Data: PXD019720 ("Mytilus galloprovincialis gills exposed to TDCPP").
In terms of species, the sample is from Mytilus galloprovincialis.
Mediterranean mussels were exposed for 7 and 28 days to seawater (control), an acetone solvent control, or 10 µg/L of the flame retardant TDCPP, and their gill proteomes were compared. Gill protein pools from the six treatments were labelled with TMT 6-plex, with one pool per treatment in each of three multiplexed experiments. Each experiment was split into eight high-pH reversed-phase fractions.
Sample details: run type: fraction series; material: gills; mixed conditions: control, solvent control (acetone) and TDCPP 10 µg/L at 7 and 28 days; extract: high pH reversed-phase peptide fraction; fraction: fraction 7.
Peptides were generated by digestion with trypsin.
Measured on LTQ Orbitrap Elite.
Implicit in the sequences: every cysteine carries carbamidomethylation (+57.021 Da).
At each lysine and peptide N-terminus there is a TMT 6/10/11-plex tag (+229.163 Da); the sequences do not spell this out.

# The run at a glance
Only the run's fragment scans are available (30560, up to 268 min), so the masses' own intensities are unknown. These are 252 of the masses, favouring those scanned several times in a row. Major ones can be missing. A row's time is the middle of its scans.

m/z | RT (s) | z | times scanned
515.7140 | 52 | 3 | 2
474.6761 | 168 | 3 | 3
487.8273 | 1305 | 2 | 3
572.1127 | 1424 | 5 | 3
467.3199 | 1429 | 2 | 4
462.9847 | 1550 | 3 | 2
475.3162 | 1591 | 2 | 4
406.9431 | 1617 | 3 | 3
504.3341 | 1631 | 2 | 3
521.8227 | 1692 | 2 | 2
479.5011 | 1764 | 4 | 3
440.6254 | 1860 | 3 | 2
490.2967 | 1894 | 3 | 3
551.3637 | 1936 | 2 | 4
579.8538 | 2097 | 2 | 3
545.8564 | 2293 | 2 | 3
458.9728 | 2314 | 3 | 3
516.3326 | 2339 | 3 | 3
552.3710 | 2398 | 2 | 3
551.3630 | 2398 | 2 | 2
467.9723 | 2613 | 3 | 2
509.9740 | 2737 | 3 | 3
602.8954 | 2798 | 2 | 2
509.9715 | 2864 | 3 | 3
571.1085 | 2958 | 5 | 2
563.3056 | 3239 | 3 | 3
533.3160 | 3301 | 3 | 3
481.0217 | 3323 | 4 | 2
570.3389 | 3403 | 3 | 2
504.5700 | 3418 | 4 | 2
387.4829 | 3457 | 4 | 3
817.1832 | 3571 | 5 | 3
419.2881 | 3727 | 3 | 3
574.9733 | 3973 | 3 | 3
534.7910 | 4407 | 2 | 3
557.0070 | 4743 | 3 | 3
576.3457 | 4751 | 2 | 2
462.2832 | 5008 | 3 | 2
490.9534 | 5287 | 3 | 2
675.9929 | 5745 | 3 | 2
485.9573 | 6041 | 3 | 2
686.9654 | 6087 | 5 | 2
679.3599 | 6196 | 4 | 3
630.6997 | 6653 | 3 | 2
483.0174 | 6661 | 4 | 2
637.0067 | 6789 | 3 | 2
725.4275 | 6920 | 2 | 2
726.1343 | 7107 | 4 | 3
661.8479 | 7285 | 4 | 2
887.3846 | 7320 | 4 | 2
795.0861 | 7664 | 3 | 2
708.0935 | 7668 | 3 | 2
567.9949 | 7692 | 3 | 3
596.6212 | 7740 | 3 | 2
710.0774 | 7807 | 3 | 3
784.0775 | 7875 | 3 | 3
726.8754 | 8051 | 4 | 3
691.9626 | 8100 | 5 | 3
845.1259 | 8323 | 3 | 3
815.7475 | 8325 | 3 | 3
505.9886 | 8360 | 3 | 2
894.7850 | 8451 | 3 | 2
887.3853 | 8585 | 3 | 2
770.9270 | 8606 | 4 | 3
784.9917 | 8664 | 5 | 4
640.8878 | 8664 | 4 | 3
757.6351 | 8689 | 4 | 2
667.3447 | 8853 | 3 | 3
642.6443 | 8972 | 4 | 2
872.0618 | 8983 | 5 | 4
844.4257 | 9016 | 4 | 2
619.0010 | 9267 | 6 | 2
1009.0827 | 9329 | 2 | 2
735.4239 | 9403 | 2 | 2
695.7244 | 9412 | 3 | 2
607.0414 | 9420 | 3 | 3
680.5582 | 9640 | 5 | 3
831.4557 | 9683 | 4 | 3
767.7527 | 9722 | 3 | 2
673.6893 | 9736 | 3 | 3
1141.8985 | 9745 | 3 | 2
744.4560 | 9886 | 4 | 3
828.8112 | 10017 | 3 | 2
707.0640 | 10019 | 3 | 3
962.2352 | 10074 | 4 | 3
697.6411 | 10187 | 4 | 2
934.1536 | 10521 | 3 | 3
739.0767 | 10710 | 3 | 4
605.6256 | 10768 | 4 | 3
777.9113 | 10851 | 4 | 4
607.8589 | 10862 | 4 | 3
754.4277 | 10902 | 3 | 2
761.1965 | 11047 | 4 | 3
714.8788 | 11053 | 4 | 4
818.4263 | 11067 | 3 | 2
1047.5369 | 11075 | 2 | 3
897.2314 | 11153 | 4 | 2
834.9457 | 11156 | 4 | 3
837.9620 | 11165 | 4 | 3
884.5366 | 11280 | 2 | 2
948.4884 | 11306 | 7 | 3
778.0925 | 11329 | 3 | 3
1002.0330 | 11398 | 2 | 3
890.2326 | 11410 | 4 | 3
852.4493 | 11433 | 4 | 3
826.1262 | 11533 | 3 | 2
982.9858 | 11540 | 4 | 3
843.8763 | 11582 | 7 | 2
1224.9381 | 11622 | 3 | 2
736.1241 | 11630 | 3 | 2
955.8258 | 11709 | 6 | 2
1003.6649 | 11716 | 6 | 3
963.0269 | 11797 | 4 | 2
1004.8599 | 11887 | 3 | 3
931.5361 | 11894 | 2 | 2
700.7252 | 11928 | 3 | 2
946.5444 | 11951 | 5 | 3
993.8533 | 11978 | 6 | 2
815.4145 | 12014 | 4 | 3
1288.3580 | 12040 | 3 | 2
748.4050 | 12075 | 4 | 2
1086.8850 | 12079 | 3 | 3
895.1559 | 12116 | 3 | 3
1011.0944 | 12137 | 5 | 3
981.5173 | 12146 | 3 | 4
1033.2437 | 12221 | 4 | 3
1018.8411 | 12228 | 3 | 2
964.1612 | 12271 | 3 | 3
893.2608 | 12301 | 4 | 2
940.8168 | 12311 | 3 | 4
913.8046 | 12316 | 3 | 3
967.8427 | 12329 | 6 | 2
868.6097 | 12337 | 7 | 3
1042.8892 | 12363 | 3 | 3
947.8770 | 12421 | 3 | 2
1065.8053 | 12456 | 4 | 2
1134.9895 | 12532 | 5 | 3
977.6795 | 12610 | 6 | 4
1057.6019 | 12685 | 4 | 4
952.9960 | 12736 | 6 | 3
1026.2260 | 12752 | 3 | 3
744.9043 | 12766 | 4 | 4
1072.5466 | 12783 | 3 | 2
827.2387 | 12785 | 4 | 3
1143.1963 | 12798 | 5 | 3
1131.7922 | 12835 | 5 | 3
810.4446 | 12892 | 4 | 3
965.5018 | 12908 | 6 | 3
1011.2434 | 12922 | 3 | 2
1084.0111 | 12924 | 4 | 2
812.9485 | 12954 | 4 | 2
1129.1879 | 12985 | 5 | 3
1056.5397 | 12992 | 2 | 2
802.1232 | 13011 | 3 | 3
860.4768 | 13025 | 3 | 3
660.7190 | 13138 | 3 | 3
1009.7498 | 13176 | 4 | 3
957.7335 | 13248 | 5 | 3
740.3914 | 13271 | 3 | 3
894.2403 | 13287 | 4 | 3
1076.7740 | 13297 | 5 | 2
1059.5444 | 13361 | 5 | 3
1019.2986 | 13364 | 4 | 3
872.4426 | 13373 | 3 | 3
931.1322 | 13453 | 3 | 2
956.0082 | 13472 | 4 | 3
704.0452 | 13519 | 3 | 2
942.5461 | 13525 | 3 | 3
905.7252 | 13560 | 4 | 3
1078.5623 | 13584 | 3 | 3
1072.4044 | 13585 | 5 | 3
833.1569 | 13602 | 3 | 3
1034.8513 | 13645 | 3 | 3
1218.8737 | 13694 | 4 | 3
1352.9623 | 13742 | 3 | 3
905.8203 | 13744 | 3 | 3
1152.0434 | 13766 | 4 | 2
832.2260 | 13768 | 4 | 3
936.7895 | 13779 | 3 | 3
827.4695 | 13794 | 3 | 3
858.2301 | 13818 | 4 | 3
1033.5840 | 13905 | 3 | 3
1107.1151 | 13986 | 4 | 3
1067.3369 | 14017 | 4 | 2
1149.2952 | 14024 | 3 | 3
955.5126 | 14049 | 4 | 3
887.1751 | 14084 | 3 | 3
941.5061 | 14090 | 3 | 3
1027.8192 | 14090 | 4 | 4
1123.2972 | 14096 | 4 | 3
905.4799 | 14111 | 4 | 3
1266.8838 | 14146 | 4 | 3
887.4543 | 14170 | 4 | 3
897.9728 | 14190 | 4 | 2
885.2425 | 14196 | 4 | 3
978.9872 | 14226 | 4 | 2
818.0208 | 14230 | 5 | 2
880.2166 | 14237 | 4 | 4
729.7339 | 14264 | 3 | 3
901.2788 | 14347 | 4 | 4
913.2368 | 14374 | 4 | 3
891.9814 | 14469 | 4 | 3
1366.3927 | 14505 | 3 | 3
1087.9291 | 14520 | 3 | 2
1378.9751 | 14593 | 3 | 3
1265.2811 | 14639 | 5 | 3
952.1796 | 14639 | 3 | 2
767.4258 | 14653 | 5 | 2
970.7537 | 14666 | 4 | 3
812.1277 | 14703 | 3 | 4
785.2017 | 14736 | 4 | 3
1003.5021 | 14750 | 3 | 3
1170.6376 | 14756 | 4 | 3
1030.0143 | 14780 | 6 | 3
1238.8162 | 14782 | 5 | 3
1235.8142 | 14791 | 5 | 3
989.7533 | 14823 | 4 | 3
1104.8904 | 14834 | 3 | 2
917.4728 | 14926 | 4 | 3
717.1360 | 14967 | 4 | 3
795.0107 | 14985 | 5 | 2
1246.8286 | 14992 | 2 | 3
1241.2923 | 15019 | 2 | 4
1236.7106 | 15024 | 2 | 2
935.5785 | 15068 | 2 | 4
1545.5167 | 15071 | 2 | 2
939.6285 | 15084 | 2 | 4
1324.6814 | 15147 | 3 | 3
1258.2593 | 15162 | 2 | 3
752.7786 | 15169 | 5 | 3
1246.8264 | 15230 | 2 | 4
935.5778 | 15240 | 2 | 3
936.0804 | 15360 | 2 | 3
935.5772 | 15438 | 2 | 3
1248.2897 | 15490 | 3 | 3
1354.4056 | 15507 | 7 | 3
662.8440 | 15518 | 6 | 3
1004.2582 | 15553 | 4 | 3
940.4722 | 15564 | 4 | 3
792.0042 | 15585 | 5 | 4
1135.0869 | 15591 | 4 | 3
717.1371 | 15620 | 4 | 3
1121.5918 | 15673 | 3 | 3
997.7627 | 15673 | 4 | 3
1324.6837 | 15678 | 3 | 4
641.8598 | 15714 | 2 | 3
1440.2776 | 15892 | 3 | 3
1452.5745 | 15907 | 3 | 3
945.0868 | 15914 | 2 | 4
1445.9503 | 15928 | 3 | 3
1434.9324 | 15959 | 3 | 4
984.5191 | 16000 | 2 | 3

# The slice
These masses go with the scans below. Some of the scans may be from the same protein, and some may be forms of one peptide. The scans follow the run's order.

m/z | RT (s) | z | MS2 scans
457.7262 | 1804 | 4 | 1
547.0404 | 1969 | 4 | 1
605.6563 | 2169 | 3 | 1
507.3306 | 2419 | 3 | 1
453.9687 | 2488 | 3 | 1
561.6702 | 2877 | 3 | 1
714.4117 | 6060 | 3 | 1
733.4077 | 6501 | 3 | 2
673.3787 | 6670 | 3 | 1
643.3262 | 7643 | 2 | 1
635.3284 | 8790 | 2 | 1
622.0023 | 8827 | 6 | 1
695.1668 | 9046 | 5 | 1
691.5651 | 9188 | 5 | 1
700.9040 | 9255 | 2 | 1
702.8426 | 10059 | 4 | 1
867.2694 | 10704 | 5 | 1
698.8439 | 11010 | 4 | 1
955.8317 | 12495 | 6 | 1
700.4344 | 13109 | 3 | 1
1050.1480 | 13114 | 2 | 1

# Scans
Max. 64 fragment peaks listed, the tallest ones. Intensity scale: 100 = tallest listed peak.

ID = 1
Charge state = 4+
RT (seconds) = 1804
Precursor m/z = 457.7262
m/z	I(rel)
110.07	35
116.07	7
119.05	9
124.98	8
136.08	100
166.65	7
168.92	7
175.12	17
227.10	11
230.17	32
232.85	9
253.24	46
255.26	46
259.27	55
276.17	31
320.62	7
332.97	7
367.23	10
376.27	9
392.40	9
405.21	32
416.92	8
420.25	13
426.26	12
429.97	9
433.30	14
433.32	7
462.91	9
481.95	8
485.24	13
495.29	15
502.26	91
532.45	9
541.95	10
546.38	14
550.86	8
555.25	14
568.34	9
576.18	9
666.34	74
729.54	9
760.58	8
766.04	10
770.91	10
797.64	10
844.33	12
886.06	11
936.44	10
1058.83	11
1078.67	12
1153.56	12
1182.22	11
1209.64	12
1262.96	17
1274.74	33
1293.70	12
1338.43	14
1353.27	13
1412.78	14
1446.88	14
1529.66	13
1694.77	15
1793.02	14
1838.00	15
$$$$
Explained peaks:
110.07 imm H
136.08 imm Y
175.12 y1
230.17 whole tag
276.17 y2
367.23 b1
405.21 y3
485.24 y4-NH3
502.26 y4
666.34 b4
Assignment: HSPDHSVSSYPETR
How sure: 0.90
Source protein: Doublecortin domain-containing protein (MGAL_10B071008, A0A8B6FSL6)

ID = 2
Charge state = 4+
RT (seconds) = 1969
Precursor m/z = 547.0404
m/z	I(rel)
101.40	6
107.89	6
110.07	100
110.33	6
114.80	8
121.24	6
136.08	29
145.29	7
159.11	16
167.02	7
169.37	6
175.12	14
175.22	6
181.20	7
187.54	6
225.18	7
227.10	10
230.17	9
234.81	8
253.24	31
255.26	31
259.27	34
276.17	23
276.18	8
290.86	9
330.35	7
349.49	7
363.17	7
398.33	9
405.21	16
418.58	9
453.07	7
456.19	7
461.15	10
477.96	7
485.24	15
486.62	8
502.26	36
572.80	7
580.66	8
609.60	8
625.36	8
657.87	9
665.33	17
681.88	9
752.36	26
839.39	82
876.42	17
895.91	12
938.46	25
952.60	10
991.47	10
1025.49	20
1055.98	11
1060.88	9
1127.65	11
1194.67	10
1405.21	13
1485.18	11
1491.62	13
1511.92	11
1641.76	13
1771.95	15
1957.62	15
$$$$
Against scan 1, the neutral mass is about 357.26 Da heavier. Shared peaks include that scan's y1, y2, y3 and y4.
Explained peaks:
110.07 imm H
136.08 imm Y
175.12 y1
227.10 internal PE
230.17 whole tag
276.17 y2
405.21 y3
485.24 y4-NH3
502.26 y4
665.33 y5
752.36 y6
839.39 y7
938.46 y8
1025.49 y9
Assignment: KHSPDHSVSSYPETR
How sure: 0.99
Source protein: Doublecortin domain-containing protein (MGAL_10B071008, A0A8B6FSL6)

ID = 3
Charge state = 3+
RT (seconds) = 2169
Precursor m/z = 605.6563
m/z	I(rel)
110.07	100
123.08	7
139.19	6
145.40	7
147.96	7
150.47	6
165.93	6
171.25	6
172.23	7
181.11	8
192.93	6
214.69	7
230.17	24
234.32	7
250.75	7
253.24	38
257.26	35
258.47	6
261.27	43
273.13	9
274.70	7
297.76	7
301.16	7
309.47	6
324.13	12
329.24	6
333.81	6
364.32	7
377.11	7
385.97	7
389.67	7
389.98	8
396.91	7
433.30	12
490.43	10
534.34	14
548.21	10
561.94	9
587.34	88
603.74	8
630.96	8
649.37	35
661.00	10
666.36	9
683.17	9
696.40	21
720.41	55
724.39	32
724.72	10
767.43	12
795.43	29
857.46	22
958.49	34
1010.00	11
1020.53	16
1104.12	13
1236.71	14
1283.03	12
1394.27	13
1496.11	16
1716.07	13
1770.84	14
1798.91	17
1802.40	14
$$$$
Explained peaks:
110.07 imm H
230.17 whole tag
324.13 internal HAD
329.24 b1
433.30 y2
534.34 y3
587.34 b4
649.37 y4
696.40 a5
720.41 y5
724.39 b5
767.43 a6
795.43 b6
857.46 y6
958.49 b7
1020.53 y7
Assignment: VNSGHAYHADTGK
How sure: 0.99
Source protein: Putative C1q domain containing protein MgC1q6 (MgC1q6, F0V443)

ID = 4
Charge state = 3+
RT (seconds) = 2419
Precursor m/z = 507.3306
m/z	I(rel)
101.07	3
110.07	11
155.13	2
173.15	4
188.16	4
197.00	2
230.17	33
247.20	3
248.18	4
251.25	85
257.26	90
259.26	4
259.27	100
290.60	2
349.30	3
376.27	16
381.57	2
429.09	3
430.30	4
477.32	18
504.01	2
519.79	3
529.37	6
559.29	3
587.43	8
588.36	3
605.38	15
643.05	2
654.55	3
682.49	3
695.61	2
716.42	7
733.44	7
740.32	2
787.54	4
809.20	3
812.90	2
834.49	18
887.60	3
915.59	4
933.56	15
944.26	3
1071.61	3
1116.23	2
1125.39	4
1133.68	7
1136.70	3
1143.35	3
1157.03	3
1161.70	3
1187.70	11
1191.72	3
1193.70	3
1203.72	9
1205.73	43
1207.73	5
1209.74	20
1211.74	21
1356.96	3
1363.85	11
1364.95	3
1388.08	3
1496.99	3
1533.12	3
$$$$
Explained peaks:
101.07 imm Q
230.17 whole tag
376.27 y1
477.32 y2
587.43 b1
588.36 y3-NH3
605.38 y3
716.42 y4-NH3
733.44 y4
787.54 b3
834.49 y5
887.60 a4
915.59 b4
933.56 y6
Assignment: KVTQQTK
How sure: 0.99
Source protein: DnaJ homolog subfamily A member 2 (MGAL_10B049415, A0A8B6CJG7)

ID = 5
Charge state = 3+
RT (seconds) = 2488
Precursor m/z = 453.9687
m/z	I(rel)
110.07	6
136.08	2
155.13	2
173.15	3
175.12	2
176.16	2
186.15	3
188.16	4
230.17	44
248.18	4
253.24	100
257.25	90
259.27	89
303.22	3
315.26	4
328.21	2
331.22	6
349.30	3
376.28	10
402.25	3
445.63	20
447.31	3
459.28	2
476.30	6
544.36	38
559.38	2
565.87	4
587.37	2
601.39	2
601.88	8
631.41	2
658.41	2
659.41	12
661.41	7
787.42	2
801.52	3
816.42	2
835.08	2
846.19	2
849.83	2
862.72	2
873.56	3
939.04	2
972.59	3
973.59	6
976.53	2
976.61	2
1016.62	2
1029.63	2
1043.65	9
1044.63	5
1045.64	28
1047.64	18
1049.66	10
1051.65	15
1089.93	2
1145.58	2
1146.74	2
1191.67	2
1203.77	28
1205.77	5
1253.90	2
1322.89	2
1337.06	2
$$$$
Explained peaks:
230.17 whole tag
303.22 a1
331.22 b1
376.28 y1
402.25 b2
447.31 y2
459.28 b3
544.36 y3
Assignment: TAGKPAK
How sure: 0.85
Lower-ranked matches: another sequence or form, 0.15
Source protein: Sperm-associated antigen 17 (MGAL_10B059837, A0A8B6EU46)

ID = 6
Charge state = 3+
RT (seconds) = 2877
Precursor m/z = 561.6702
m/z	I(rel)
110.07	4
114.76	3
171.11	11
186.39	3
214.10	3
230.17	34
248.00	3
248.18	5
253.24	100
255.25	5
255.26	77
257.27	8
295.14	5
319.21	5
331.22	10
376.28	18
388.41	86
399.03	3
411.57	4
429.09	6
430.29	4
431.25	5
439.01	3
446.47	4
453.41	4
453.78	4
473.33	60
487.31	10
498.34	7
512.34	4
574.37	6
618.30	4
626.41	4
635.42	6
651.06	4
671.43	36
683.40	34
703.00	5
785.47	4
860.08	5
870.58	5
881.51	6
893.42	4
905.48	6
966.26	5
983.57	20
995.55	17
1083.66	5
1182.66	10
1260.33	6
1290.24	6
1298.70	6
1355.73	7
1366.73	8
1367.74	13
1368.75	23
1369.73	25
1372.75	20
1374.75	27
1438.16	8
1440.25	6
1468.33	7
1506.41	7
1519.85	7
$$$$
Explained peaks:
230.17 whole tag
331.22 b1
376.28 y1
430.29 b2
473.33 y2
487.31 b3
574.37 y3
671.43 y4
683.40 b5-NH3
785.47 y5
881.51 b7-NH3
983.57 y7
995.55 b8-NH3
Assignment: TVGGRPTNPTPK
How sure: 0.99
Source protein: Sperm-associated antigen 17 (MGAL_10B059837, A0A8B6EU46)

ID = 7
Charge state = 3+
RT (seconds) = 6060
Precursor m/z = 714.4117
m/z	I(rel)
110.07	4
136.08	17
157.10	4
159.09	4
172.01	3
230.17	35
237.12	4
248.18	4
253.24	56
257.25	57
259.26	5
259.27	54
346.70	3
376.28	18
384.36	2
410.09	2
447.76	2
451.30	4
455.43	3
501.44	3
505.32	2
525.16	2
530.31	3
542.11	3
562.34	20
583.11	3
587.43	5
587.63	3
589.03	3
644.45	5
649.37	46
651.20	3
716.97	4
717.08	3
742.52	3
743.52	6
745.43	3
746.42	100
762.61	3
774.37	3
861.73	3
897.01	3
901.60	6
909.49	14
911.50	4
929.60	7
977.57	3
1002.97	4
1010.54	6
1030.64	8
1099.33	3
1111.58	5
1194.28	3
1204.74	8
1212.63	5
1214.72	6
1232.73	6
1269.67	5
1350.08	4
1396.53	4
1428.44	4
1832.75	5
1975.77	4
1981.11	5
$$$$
Explained peaks:
136.08 imm Y
157.10 internal GV
159.09 imm W
230.17 whole tag
376.28 y1
505.32 y2
562.34 y3
587.43 b1
644.45 b2
649.37 y4
743.52 b3
746.42 y5
901.60 a4
909.49 y6
929.60 b4
1010.54 y7
1030.64 b5
1111.58 y8
1204.74 a7
1212.63 y9
1214.72 b7-H2O
1232.73 b7
Assignment: KGVWTTTYPSGEK
How sure: 0.99
Source protein: Sperm-associated antigen 17 (MGAL_10B059837, A0A8B6EU46)

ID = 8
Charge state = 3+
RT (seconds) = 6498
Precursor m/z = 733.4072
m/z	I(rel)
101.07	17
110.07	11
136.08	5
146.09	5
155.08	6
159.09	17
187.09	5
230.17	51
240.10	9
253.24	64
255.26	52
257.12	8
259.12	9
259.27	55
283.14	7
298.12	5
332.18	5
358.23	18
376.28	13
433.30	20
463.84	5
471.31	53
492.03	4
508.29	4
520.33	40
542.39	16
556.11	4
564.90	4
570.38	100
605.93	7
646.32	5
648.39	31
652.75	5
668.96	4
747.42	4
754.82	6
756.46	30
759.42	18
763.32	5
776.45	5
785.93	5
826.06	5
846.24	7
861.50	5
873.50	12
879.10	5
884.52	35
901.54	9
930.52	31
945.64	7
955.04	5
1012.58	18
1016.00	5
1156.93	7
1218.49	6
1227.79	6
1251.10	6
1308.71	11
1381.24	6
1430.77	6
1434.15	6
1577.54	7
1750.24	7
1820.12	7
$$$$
Explained peaks:
101.07 imm Q
155.08 internal GP
159.09 imm W
230.17 whole tag
257.12 internal QQ
283.14 internal QGP
358.23 b2
376.28 y1
433.30 y2
471.31 b3
520.33 y3
542.39 a4
570.38 b4
648.39 y4
756.46 b5
759.42 y5-NH3
776.45 y5
873.50 y6
884.52 b6
930.52 y7
1012.58 b7
Assignment: GALVWQQQQGPQQSGK
How sure: 0.99
Source protein: EF-hand domain-containing protein (MGAL_10B021726, A0A8B6FAA7)

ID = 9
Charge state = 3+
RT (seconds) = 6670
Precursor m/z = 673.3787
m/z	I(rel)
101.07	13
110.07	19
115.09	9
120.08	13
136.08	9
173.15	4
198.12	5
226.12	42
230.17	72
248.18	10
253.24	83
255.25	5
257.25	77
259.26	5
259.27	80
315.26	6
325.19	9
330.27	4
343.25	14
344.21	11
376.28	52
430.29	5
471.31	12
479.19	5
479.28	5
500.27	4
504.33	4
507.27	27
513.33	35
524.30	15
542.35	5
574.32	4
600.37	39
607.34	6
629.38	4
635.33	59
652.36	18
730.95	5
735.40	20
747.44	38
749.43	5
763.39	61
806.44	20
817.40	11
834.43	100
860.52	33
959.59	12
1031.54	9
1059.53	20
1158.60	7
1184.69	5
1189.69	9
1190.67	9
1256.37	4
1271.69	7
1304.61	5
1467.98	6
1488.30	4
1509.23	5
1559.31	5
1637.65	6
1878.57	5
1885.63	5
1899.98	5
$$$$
Explained peaks:
101.07 imm Q
110.07 imm H
120.08 imm F
136.08 imm Y
198.12 internal PQ-CO
226.12 internal PQ
230.17 whole tag
325.19 internal PQV
344.21 b1
376.28 y1
479.28 a2
507.27 b2
513.33 y2
600.37 y3
607.34 a3
635.33 b3
735.40 a4
747.44 y4
763.39 b4
806.44 a5
817.40 b5-NH3
834.43 b5
860.52 y5
959.59 y6
1031.54 a7
1059.53 b7
1158.60 b8
1184.69 y8
1271.69 b9
Assignment: NYQQAPQVLFSHK
How sure: 0.99
Source protein: Arp2/3 complex 34 kDa subunit (MGAL_10B049048, A0A8B6CTE1)

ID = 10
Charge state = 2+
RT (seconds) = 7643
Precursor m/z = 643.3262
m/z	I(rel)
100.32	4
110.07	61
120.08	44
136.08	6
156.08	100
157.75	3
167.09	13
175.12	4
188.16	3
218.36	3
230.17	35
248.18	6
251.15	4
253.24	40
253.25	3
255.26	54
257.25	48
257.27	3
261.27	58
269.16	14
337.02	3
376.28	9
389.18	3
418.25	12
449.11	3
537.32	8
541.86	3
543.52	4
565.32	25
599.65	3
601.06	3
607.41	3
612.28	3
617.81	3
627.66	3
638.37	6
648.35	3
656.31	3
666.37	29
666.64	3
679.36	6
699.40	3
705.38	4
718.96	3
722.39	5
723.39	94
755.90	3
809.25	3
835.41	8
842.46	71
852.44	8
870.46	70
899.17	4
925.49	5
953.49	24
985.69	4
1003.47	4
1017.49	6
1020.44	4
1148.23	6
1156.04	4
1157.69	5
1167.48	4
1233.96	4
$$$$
Explained peaks:
110.07 imm H
120.08 imm F
156.08 y1
230.17 whole tag
251.15 y2-H2O
269.16 y2
418.25 b2
537.32 a3
565.32 b3
638.37 a4
648.35 b4-H2O
666.37 b4
705.38 b5-H2O
723.39 b5
842.46 a6
852.44 b6-H2O
870.46 b6
953.49 b7-CH4SO
1017.49 b7
Assignment: STFTGFM(ox)LH
How sure: 0.99
Source protein: Putative C1q domain containing protein MgC1q6 (MgC1q6, F0V443)

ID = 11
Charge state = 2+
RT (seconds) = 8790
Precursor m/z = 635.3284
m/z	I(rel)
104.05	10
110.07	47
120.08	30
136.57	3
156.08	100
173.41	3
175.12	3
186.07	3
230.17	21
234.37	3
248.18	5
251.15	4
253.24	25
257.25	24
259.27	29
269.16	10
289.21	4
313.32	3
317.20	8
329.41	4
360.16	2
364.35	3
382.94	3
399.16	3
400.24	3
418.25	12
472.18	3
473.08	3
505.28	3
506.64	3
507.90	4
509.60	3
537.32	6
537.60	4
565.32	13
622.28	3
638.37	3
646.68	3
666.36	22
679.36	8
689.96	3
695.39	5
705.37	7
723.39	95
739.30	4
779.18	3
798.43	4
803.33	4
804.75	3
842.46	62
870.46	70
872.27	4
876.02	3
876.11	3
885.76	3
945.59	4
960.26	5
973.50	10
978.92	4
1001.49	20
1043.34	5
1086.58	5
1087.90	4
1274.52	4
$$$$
Compared with scan 10, the neutral mass is about 16.00 Da lighter. Recurring here: scan 10's b2, b3, b4, b5, b6, y1 and y2. Shifted by that mass: that scan's b7 to 1001.49.
Explained peaks:
104.05 imm M
110.07 imm H
120.08 imm F
156.08 y1
230.17 whole tag
251.15 y2-H2O
269.16 y2
289.21 a1
317.20 b1
400.24 b2-H2O
418.25 b2
537.32 a3
565.32 b3
638.37 a4
666.36 b4
695.39 a5
705.37 b5-H2O
723.39 b5
842.46 a6
870.46 b6
973.50 a7
1001.49 b7
Assignment: STFTGFMLH
How sure: 0.99
Source protein: Putative C1q domain containing protein MgC1q6 (MgC1q6, F0V443)

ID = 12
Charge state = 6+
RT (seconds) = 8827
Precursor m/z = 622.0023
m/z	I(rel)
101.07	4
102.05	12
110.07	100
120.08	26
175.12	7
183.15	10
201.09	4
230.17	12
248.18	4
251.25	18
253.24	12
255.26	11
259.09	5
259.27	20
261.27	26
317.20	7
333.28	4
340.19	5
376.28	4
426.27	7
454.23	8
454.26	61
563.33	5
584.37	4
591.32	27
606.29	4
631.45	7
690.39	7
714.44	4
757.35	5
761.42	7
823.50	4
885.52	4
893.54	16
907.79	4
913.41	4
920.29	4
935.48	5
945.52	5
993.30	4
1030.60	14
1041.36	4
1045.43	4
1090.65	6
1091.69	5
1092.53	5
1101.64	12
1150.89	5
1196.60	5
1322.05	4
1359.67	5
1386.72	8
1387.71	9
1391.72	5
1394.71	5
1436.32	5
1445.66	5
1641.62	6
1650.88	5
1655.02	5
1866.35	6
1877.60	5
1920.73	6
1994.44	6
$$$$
Explained peaks:
102.05 imm E
110.07 imm H
120.08 imm F
175.12 y1
201.09 internal AE
230.17 whole tag
259.09 internal EE
317.20 b1
340.19 internal PIE
426.27 a2
454.23 internal PIEN
454.26 b2
563.33 a3
591.32 b3
631.45 y3
690.39 b4
761.42 b5
893.54 y5
1030.60 y6
1101.64 y7
1391.72 b11-H2O
Assignment: SHHVAFSAELTHPIENIAAEEIAHFDKVR
How sure: 0.90
Source protein: Putative C1q domain containing protein MgC1q6 (MgC1q6, F0V443)

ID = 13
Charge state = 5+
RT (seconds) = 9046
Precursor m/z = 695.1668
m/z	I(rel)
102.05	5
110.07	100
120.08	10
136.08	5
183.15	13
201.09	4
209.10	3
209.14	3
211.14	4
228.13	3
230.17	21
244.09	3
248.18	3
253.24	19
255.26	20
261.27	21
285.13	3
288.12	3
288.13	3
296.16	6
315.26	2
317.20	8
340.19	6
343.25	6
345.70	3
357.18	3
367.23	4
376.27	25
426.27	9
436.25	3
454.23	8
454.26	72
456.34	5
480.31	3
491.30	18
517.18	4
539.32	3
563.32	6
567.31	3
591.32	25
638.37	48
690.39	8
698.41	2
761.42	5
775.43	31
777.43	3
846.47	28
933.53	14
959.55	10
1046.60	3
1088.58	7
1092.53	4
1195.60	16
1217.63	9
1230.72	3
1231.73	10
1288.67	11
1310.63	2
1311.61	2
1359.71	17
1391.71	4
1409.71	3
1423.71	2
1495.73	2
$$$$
Against scan 12, this peptide measures about 255.17 Da lighter. Recurring here: that scan's b1, b2, b3, b4 and b5. Shifted by that mass: that scan's y3 to 376.27 (y1 here), y5 to 638.37 (y3 here), y6 to 775.43 (y4 here), y7 to 846.47 (y5 here).
Explained peaks:
102.05 imm E
110.07 imm H
120.08 imm F
183.15 internal PI-CO
201.09 internal AE
209.10 internal AH
211.14 internal PI
228.13 internal NI
230.17 whole tag
244.09 internal EN
285.13 internal HF
288.12 internal SAE
296.16 b3++
317.20 b1
340.19 internal PIE
345.70 b4++
357.18 internal IEN
376.27 y1
426.27 a2
436.25 b2-H2O
454.23 internal PIEN
454.26 b2
491.30 y2
563.32 a3
567.31 internal PIENI
591.32 b3
638.37 y3
690.39 b4
761.42 b5
775.43 y4
846.47 y5
959.55 y6
1088.58 y7
1195.60 b9
1217.63 y8
1288.67 y9
1359.71 y10
1391.71 y23++
Assignment: SHHVAFSAELTHPIENIAAEEIAHFDK
How sure: 0.99
Source protein: Putative C1q domain containing protein MgC1q6 (MgC1q6, F0V443)

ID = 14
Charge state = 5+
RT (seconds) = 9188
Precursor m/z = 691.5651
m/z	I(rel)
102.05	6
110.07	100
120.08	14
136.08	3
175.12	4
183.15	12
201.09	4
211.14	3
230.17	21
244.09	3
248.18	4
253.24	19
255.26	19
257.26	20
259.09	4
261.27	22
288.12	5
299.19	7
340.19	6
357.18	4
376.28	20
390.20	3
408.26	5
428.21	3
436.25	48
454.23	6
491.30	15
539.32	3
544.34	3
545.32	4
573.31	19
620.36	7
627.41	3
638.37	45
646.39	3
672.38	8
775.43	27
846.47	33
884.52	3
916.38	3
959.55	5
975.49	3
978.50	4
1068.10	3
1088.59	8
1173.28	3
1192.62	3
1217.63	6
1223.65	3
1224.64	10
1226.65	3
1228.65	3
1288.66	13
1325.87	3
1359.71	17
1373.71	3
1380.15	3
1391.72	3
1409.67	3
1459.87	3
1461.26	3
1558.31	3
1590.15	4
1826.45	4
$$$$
Relative to scan 13, this peptide measures about 18.01 Da lighter. Recurring here: that scan's y3, y4, y5, y6, y7, y8, y9 and y10. Moved by the same mass: scan 13's b1 to 299.19, b2 to 436.25, b3 to 573.31, b4 to 672.38.
Explained peaks:
102.05 imm E
110.07 imm H
120.08 imm F
183.15 internal PI-CO
201.09 internal AE
211.14 internal PI
230.17 whole tag
244.09 internal EN
259.09 internal EE
288.12 internal SAE
299.19 b1
340.19 internal PIE
357.18 internal IEN
376.28 y1
408.26 a2
428.21 internal ENIA
436.25 b2
454.23 internal PIEN
491.30 y2
545.32 a3
573.31 b3
620.36 y3-H2O
638.37 y3
672.38 b4
775.43 y4
846.47 y5
959.55 y6
1088.59 y7
1217.63 y8
1288.66 y9
1359.71 y10
1373.71 b11-H2O
1391.72 b11
Assignment: S(-h2o)HHVAFSAELTHPIENIAAEEIAHFDK
How sure: 0.90
Source protein: Putative C1q domain containing protein MgC1q6 (MgC1q6, F0V443)

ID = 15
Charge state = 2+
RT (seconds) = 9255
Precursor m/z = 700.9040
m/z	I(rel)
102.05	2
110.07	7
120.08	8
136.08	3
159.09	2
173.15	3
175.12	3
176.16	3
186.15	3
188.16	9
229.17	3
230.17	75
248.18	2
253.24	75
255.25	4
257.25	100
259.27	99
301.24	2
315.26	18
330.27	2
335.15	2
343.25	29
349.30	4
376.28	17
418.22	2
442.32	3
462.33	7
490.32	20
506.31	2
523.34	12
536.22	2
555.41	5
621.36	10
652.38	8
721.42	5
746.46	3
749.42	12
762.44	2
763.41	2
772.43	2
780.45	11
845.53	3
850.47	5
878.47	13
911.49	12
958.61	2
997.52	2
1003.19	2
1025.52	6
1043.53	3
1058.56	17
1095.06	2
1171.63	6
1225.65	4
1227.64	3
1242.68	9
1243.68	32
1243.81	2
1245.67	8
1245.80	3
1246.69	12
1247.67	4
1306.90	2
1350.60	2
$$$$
Explained peaks:
102.05 imm E
120.08 imm F
230.17 whole tag
315.26 a1
343.25 b1
376.28 y1
462.33 a2
490.32 b2
506.31 y2-NH3
523.34 y2
536.22 internal FMQE
621.36 b3
652.38 y3
721.42 a4
749.42 b4
762.44 y4-H2O
763.41 y4-NH3
780.45 y4
850.47 a5
878.47 b5
911.49 y5
1058.56 y6
Assignment: LFMQEFK
How sure: 0.99
Source protein: Arp2/3 complex 34 kDa subunit (MGAL_10B049048, A0A8B6CTE1)

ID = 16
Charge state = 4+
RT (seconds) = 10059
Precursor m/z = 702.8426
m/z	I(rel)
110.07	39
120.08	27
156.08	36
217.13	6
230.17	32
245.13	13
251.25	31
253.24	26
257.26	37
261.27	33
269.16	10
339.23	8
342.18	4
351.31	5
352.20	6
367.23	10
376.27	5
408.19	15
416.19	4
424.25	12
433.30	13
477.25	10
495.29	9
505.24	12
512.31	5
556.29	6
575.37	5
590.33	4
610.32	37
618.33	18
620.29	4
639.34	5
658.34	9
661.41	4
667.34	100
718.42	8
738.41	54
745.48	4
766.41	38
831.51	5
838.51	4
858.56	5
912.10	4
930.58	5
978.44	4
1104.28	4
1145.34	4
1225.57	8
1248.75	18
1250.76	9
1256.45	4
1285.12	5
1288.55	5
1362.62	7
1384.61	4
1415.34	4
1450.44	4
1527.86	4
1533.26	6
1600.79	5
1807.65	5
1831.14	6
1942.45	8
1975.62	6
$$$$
Explained peaks:
110.07 imm H
120.08 imm F
156.08 y1
230.17 whole tag
269.16 y2
339.23 a1
342.18 internal PPF
352.20 y3-CH4SO
367.23 b1
408.19 internal PFY
416.19 y3
424.25 b2
495.29 b3
505.24 internal PPFY
556.29 y5-CH4SO
610.32 b4
618.33 internal PPFYI
620.29 y5
639.34 a5
658.34 internal PFYIH
667.34 b5
738.41 a6
766.41 b6
Assignment: HGADGVPPFYIHTMSTFTGFM(ox)LH
How sure: 0.98
Source protein: Putative C1q domain containing protein MgC1q6 (MgC1q6, F0V443)

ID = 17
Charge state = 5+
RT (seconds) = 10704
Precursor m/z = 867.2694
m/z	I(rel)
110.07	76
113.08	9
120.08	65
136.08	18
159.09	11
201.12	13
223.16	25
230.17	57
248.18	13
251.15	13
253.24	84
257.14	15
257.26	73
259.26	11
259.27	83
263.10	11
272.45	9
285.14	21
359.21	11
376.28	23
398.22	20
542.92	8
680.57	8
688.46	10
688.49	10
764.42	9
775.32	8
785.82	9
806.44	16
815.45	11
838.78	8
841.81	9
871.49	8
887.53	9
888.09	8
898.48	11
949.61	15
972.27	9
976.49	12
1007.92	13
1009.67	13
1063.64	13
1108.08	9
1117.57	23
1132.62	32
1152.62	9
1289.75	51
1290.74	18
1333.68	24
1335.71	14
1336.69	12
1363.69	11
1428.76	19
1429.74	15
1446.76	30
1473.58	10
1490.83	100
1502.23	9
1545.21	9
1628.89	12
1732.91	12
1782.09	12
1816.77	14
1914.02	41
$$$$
Explained peaks:
110.07 imm H
120.08 imm F
230.17 whole tag
359.21 b1
376.28 y1
398.22 b2-H2O
764.42 b10++
806.44 b11-NH3++
887.53 b4
949.61 y4
1063.64 y5
1108.08 b17-H2O++
1289.75 y7
1428.76 b9
1490.83 y9
1628.89 b11
1914.02 b14
Assignment: EGNKPESIDVTVADFDGVLFHISNPENDKTK
How sure: 0.90
Source protein: Arp2/3 complex 34 kDa subunit (MGAL_10B049048, A0A8B6CTE1)

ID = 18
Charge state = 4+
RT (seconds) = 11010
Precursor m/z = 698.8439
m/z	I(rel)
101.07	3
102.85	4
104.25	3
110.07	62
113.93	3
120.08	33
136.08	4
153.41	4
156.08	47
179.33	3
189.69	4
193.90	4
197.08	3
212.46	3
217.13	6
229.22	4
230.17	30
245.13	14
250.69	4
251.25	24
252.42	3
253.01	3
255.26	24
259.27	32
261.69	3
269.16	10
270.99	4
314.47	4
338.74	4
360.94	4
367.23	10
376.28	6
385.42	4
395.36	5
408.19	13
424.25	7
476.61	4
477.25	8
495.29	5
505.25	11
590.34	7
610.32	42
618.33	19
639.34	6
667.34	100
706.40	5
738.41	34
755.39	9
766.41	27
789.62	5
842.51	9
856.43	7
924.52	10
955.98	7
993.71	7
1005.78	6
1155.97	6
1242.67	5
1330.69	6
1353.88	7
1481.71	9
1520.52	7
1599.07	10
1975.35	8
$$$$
Relative to scan 16, this peptide measures about 15.99 Da lighter. Shared peaks include that scan's b1, b2, b3, b4, b5, b6, y1 and y2.
Explained peaks:
110.07 imm H
120.08 imm F
136.08 imm Y
156.08 y1
217.13 internal PF-CO
230.17 whole tag
245.13 internal PF
269.16 y2
367.23 b1
408.19 internal PFY
424.25 b2
495.29 b3
505.25 internal PPFY
610.32 b4
618.33 internal PPFYI
639.34 a5
667.34 b5
738.41 a6
755.39 internal PPFYIH
766.41 b6
Assignment: HGADGVPPFYIHTMSTFTGFMLH
How sure: 0.90
Source protein: Putative C1q domain containing protein MgC1q6 (MgC1q6, F0V443)

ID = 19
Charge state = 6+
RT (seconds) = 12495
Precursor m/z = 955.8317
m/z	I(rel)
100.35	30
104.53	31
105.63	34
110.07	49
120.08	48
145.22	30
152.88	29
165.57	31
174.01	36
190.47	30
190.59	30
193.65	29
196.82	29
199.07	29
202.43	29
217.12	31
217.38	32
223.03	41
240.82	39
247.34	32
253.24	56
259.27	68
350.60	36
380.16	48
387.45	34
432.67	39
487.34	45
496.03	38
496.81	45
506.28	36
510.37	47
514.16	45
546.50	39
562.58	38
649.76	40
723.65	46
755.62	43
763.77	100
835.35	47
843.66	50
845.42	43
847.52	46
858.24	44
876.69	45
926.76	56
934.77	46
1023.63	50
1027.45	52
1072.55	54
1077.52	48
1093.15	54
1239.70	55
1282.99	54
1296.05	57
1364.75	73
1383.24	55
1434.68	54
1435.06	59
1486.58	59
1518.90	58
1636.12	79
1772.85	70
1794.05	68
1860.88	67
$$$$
Explained peaks: none made
Assignment: unassigned

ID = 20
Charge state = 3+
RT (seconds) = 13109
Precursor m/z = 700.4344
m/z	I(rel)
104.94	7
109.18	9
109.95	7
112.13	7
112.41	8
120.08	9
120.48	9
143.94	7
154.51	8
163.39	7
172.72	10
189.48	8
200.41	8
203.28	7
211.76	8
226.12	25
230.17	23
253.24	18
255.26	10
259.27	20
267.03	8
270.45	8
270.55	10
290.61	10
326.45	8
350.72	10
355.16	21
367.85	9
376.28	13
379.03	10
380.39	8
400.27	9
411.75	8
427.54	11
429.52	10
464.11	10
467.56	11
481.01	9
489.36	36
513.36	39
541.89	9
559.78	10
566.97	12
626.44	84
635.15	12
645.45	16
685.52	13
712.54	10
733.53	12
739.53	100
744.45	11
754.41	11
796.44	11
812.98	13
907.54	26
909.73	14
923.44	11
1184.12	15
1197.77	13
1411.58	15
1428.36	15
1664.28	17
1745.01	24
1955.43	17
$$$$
Explained peaks:
120.08 imm F
230.17 whole tag
355.16 internal PQE
376.28 y1
400.27 b2
489.36 y2
513.36 b3
626.44 b4
645.45 y4
739.53 b5
907.54 y6
Assignment: GLILLPQEVDFGVLK
How sure: 0.99
Source protein: Sperm-associated antigen 17 (MGAL_10B059837, A0A8B6EU46)

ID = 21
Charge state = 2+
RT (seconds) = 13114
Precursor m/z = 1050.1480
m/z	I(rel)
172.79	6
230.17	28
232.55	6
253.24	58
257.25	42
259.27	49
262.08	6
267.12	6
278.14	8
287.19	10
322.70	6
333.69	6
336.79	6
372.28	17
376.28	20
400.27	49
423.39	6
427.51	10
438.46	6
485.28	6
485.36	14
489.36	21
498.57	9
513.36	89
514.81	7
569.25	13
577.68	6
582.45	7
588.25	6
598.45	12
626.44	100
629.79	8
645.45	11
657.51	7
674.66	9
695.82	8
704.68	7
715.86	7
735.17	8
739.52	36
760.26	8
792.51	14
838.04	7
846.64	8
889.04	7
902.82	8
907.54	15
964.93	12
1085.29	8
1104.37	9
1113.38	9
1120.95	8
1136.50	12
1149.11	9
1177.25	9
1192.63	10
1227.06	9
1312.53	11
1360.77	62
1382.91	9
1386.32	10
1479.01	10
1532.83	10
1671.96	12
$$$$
Same neutral mass as scan 20, in a different charge state and at about the same time. The peaks in common include scan 20's b2, b3, b4, b5, y1, y2, y4 and y6.
Explained peaks:
230.17 whole tag
287.19 b1
372.28 a2
376.28 y1
400.27 b2
485.36 a3
489.36 y2
513.36 b3
569.25 internal PQEVD
598.45 a4
626.44 b4
645.45 y4
739.52 b5
792.51 y5
907.54 y6
1360.77 y10
Assignment: GLILLPQEVDFGVLK
How sure: 0.99
Source protein: Sperm-associated antigen 17 (MGAL_10B059837, A0A8B6EU46)

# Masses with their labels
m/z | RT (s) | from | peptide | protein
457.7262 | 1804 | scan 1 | HSPDHSVSSYPETR | Doublecortin domain-containing protein (A0A8B6FSL6)
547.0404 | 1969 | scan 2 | KHSPDHSVSSYPETR | Doublecortin domain-containing protein (A0A8B6FSL6)
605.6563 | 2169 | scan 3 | VNSGHAYHADTGK | MgC1q6
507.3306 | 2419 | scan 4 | KVTQQTK | DnaJ homolog subfamily A member 2 (A0A8B6CJG7)
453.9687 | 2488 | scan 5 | TAGKPAK | Sperm-associated antigen 17 (A0A8B6EU46)
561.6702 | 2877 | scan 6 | TVGGRPTNPTPK | Sperm-associated antigen 17 (A0A8B6EU46)
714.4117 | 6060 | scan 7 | KGVWTTTYPSGEK | Sperm-associated antigen 17 (A0A8B6EU46)
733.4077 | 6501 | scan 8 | GALVWQQQQGPQQSGK | EF-hand domain-containing protein (A0A8B6FAA7)
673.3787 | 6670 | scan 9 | NYQQAPQVLFSHK | Arp2/3 complex 34 kDa subunit (A0A8B6CTE1)
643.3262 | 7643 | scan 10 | STFTGFM(ox)LH | MgC1q6
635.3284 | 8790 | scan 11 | STFTGFMLH | MgC1q6
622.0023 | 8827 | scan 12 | SHHVAFSAELTHPIENIAAEEIAHFDKVR | MgC1q6
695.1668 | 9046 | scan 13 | SHHVAFSAELTHPIENIAAEEIAHFDK | MgC1q6
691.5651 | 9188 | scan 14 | S(-h2o)HHVAFSAELTHPIENIAAEEIAHFDK | MgC1q6
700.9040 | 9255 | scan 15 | LFMQEFK | Arp2/3 complex 34 kDa subunit (A0A8B6CTE1)
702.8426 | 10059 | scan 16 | HGADGVPPFYIHTMSTFTGFM(ox)LH | MgC1q6
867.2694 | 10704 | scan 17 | EGNKPESIDVTVADFDGVLFHISNPENDKTK | Arp2/3 complex 34 kDa subunit (A0A8B6CTE1)
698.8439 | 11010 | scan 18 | HGADGVPPFYIHTMSTFTGFMLH | MgC1q6
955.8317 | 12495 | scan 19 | unknown | -
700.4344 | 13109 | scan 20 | GLILLPQEVDFGVLK | Sperm-associated antigen 17 (A0A8B6EU46)
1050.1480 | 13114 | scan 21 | GLILLPQEVDFGVLK | Sperm-associated antigen 17 (A0A8B6EU46)

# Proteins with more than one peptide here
- Scans 1 and 2: 2 peptides of Doublecortin domain-containing protein (MGAL_10B071008, A0A8B6FSL6). These scans cover residues 130-144 of its 1431 residues.
- Scans 3, 10, 11, 12, 13, 14, 16 and 18: 5 peptides of Putative C1q domain containing protein MgC1q6 (MgC1q6, F0V443). These scans cover residues 100-141 and 209-231 of its 231 residues.
- Scans 5, 6, 7, 20 and 21: 4 peptides of Sperm-associated antigen 17 (MGAL_10B059837, A0A8B6EU46). These scans cover residues 1384-1390, 1409-1421, 2036-2047 and 2158-2172 of its 2310 residues.
- Scans 9, 15 and 17: 3 peptides of Arp2/3 complex 34 kDa subunit (MGAL_10B049048, A0A8B6CTE1). These scans cover residues 24-54, 180-186 and 191-203 of its 299 residues.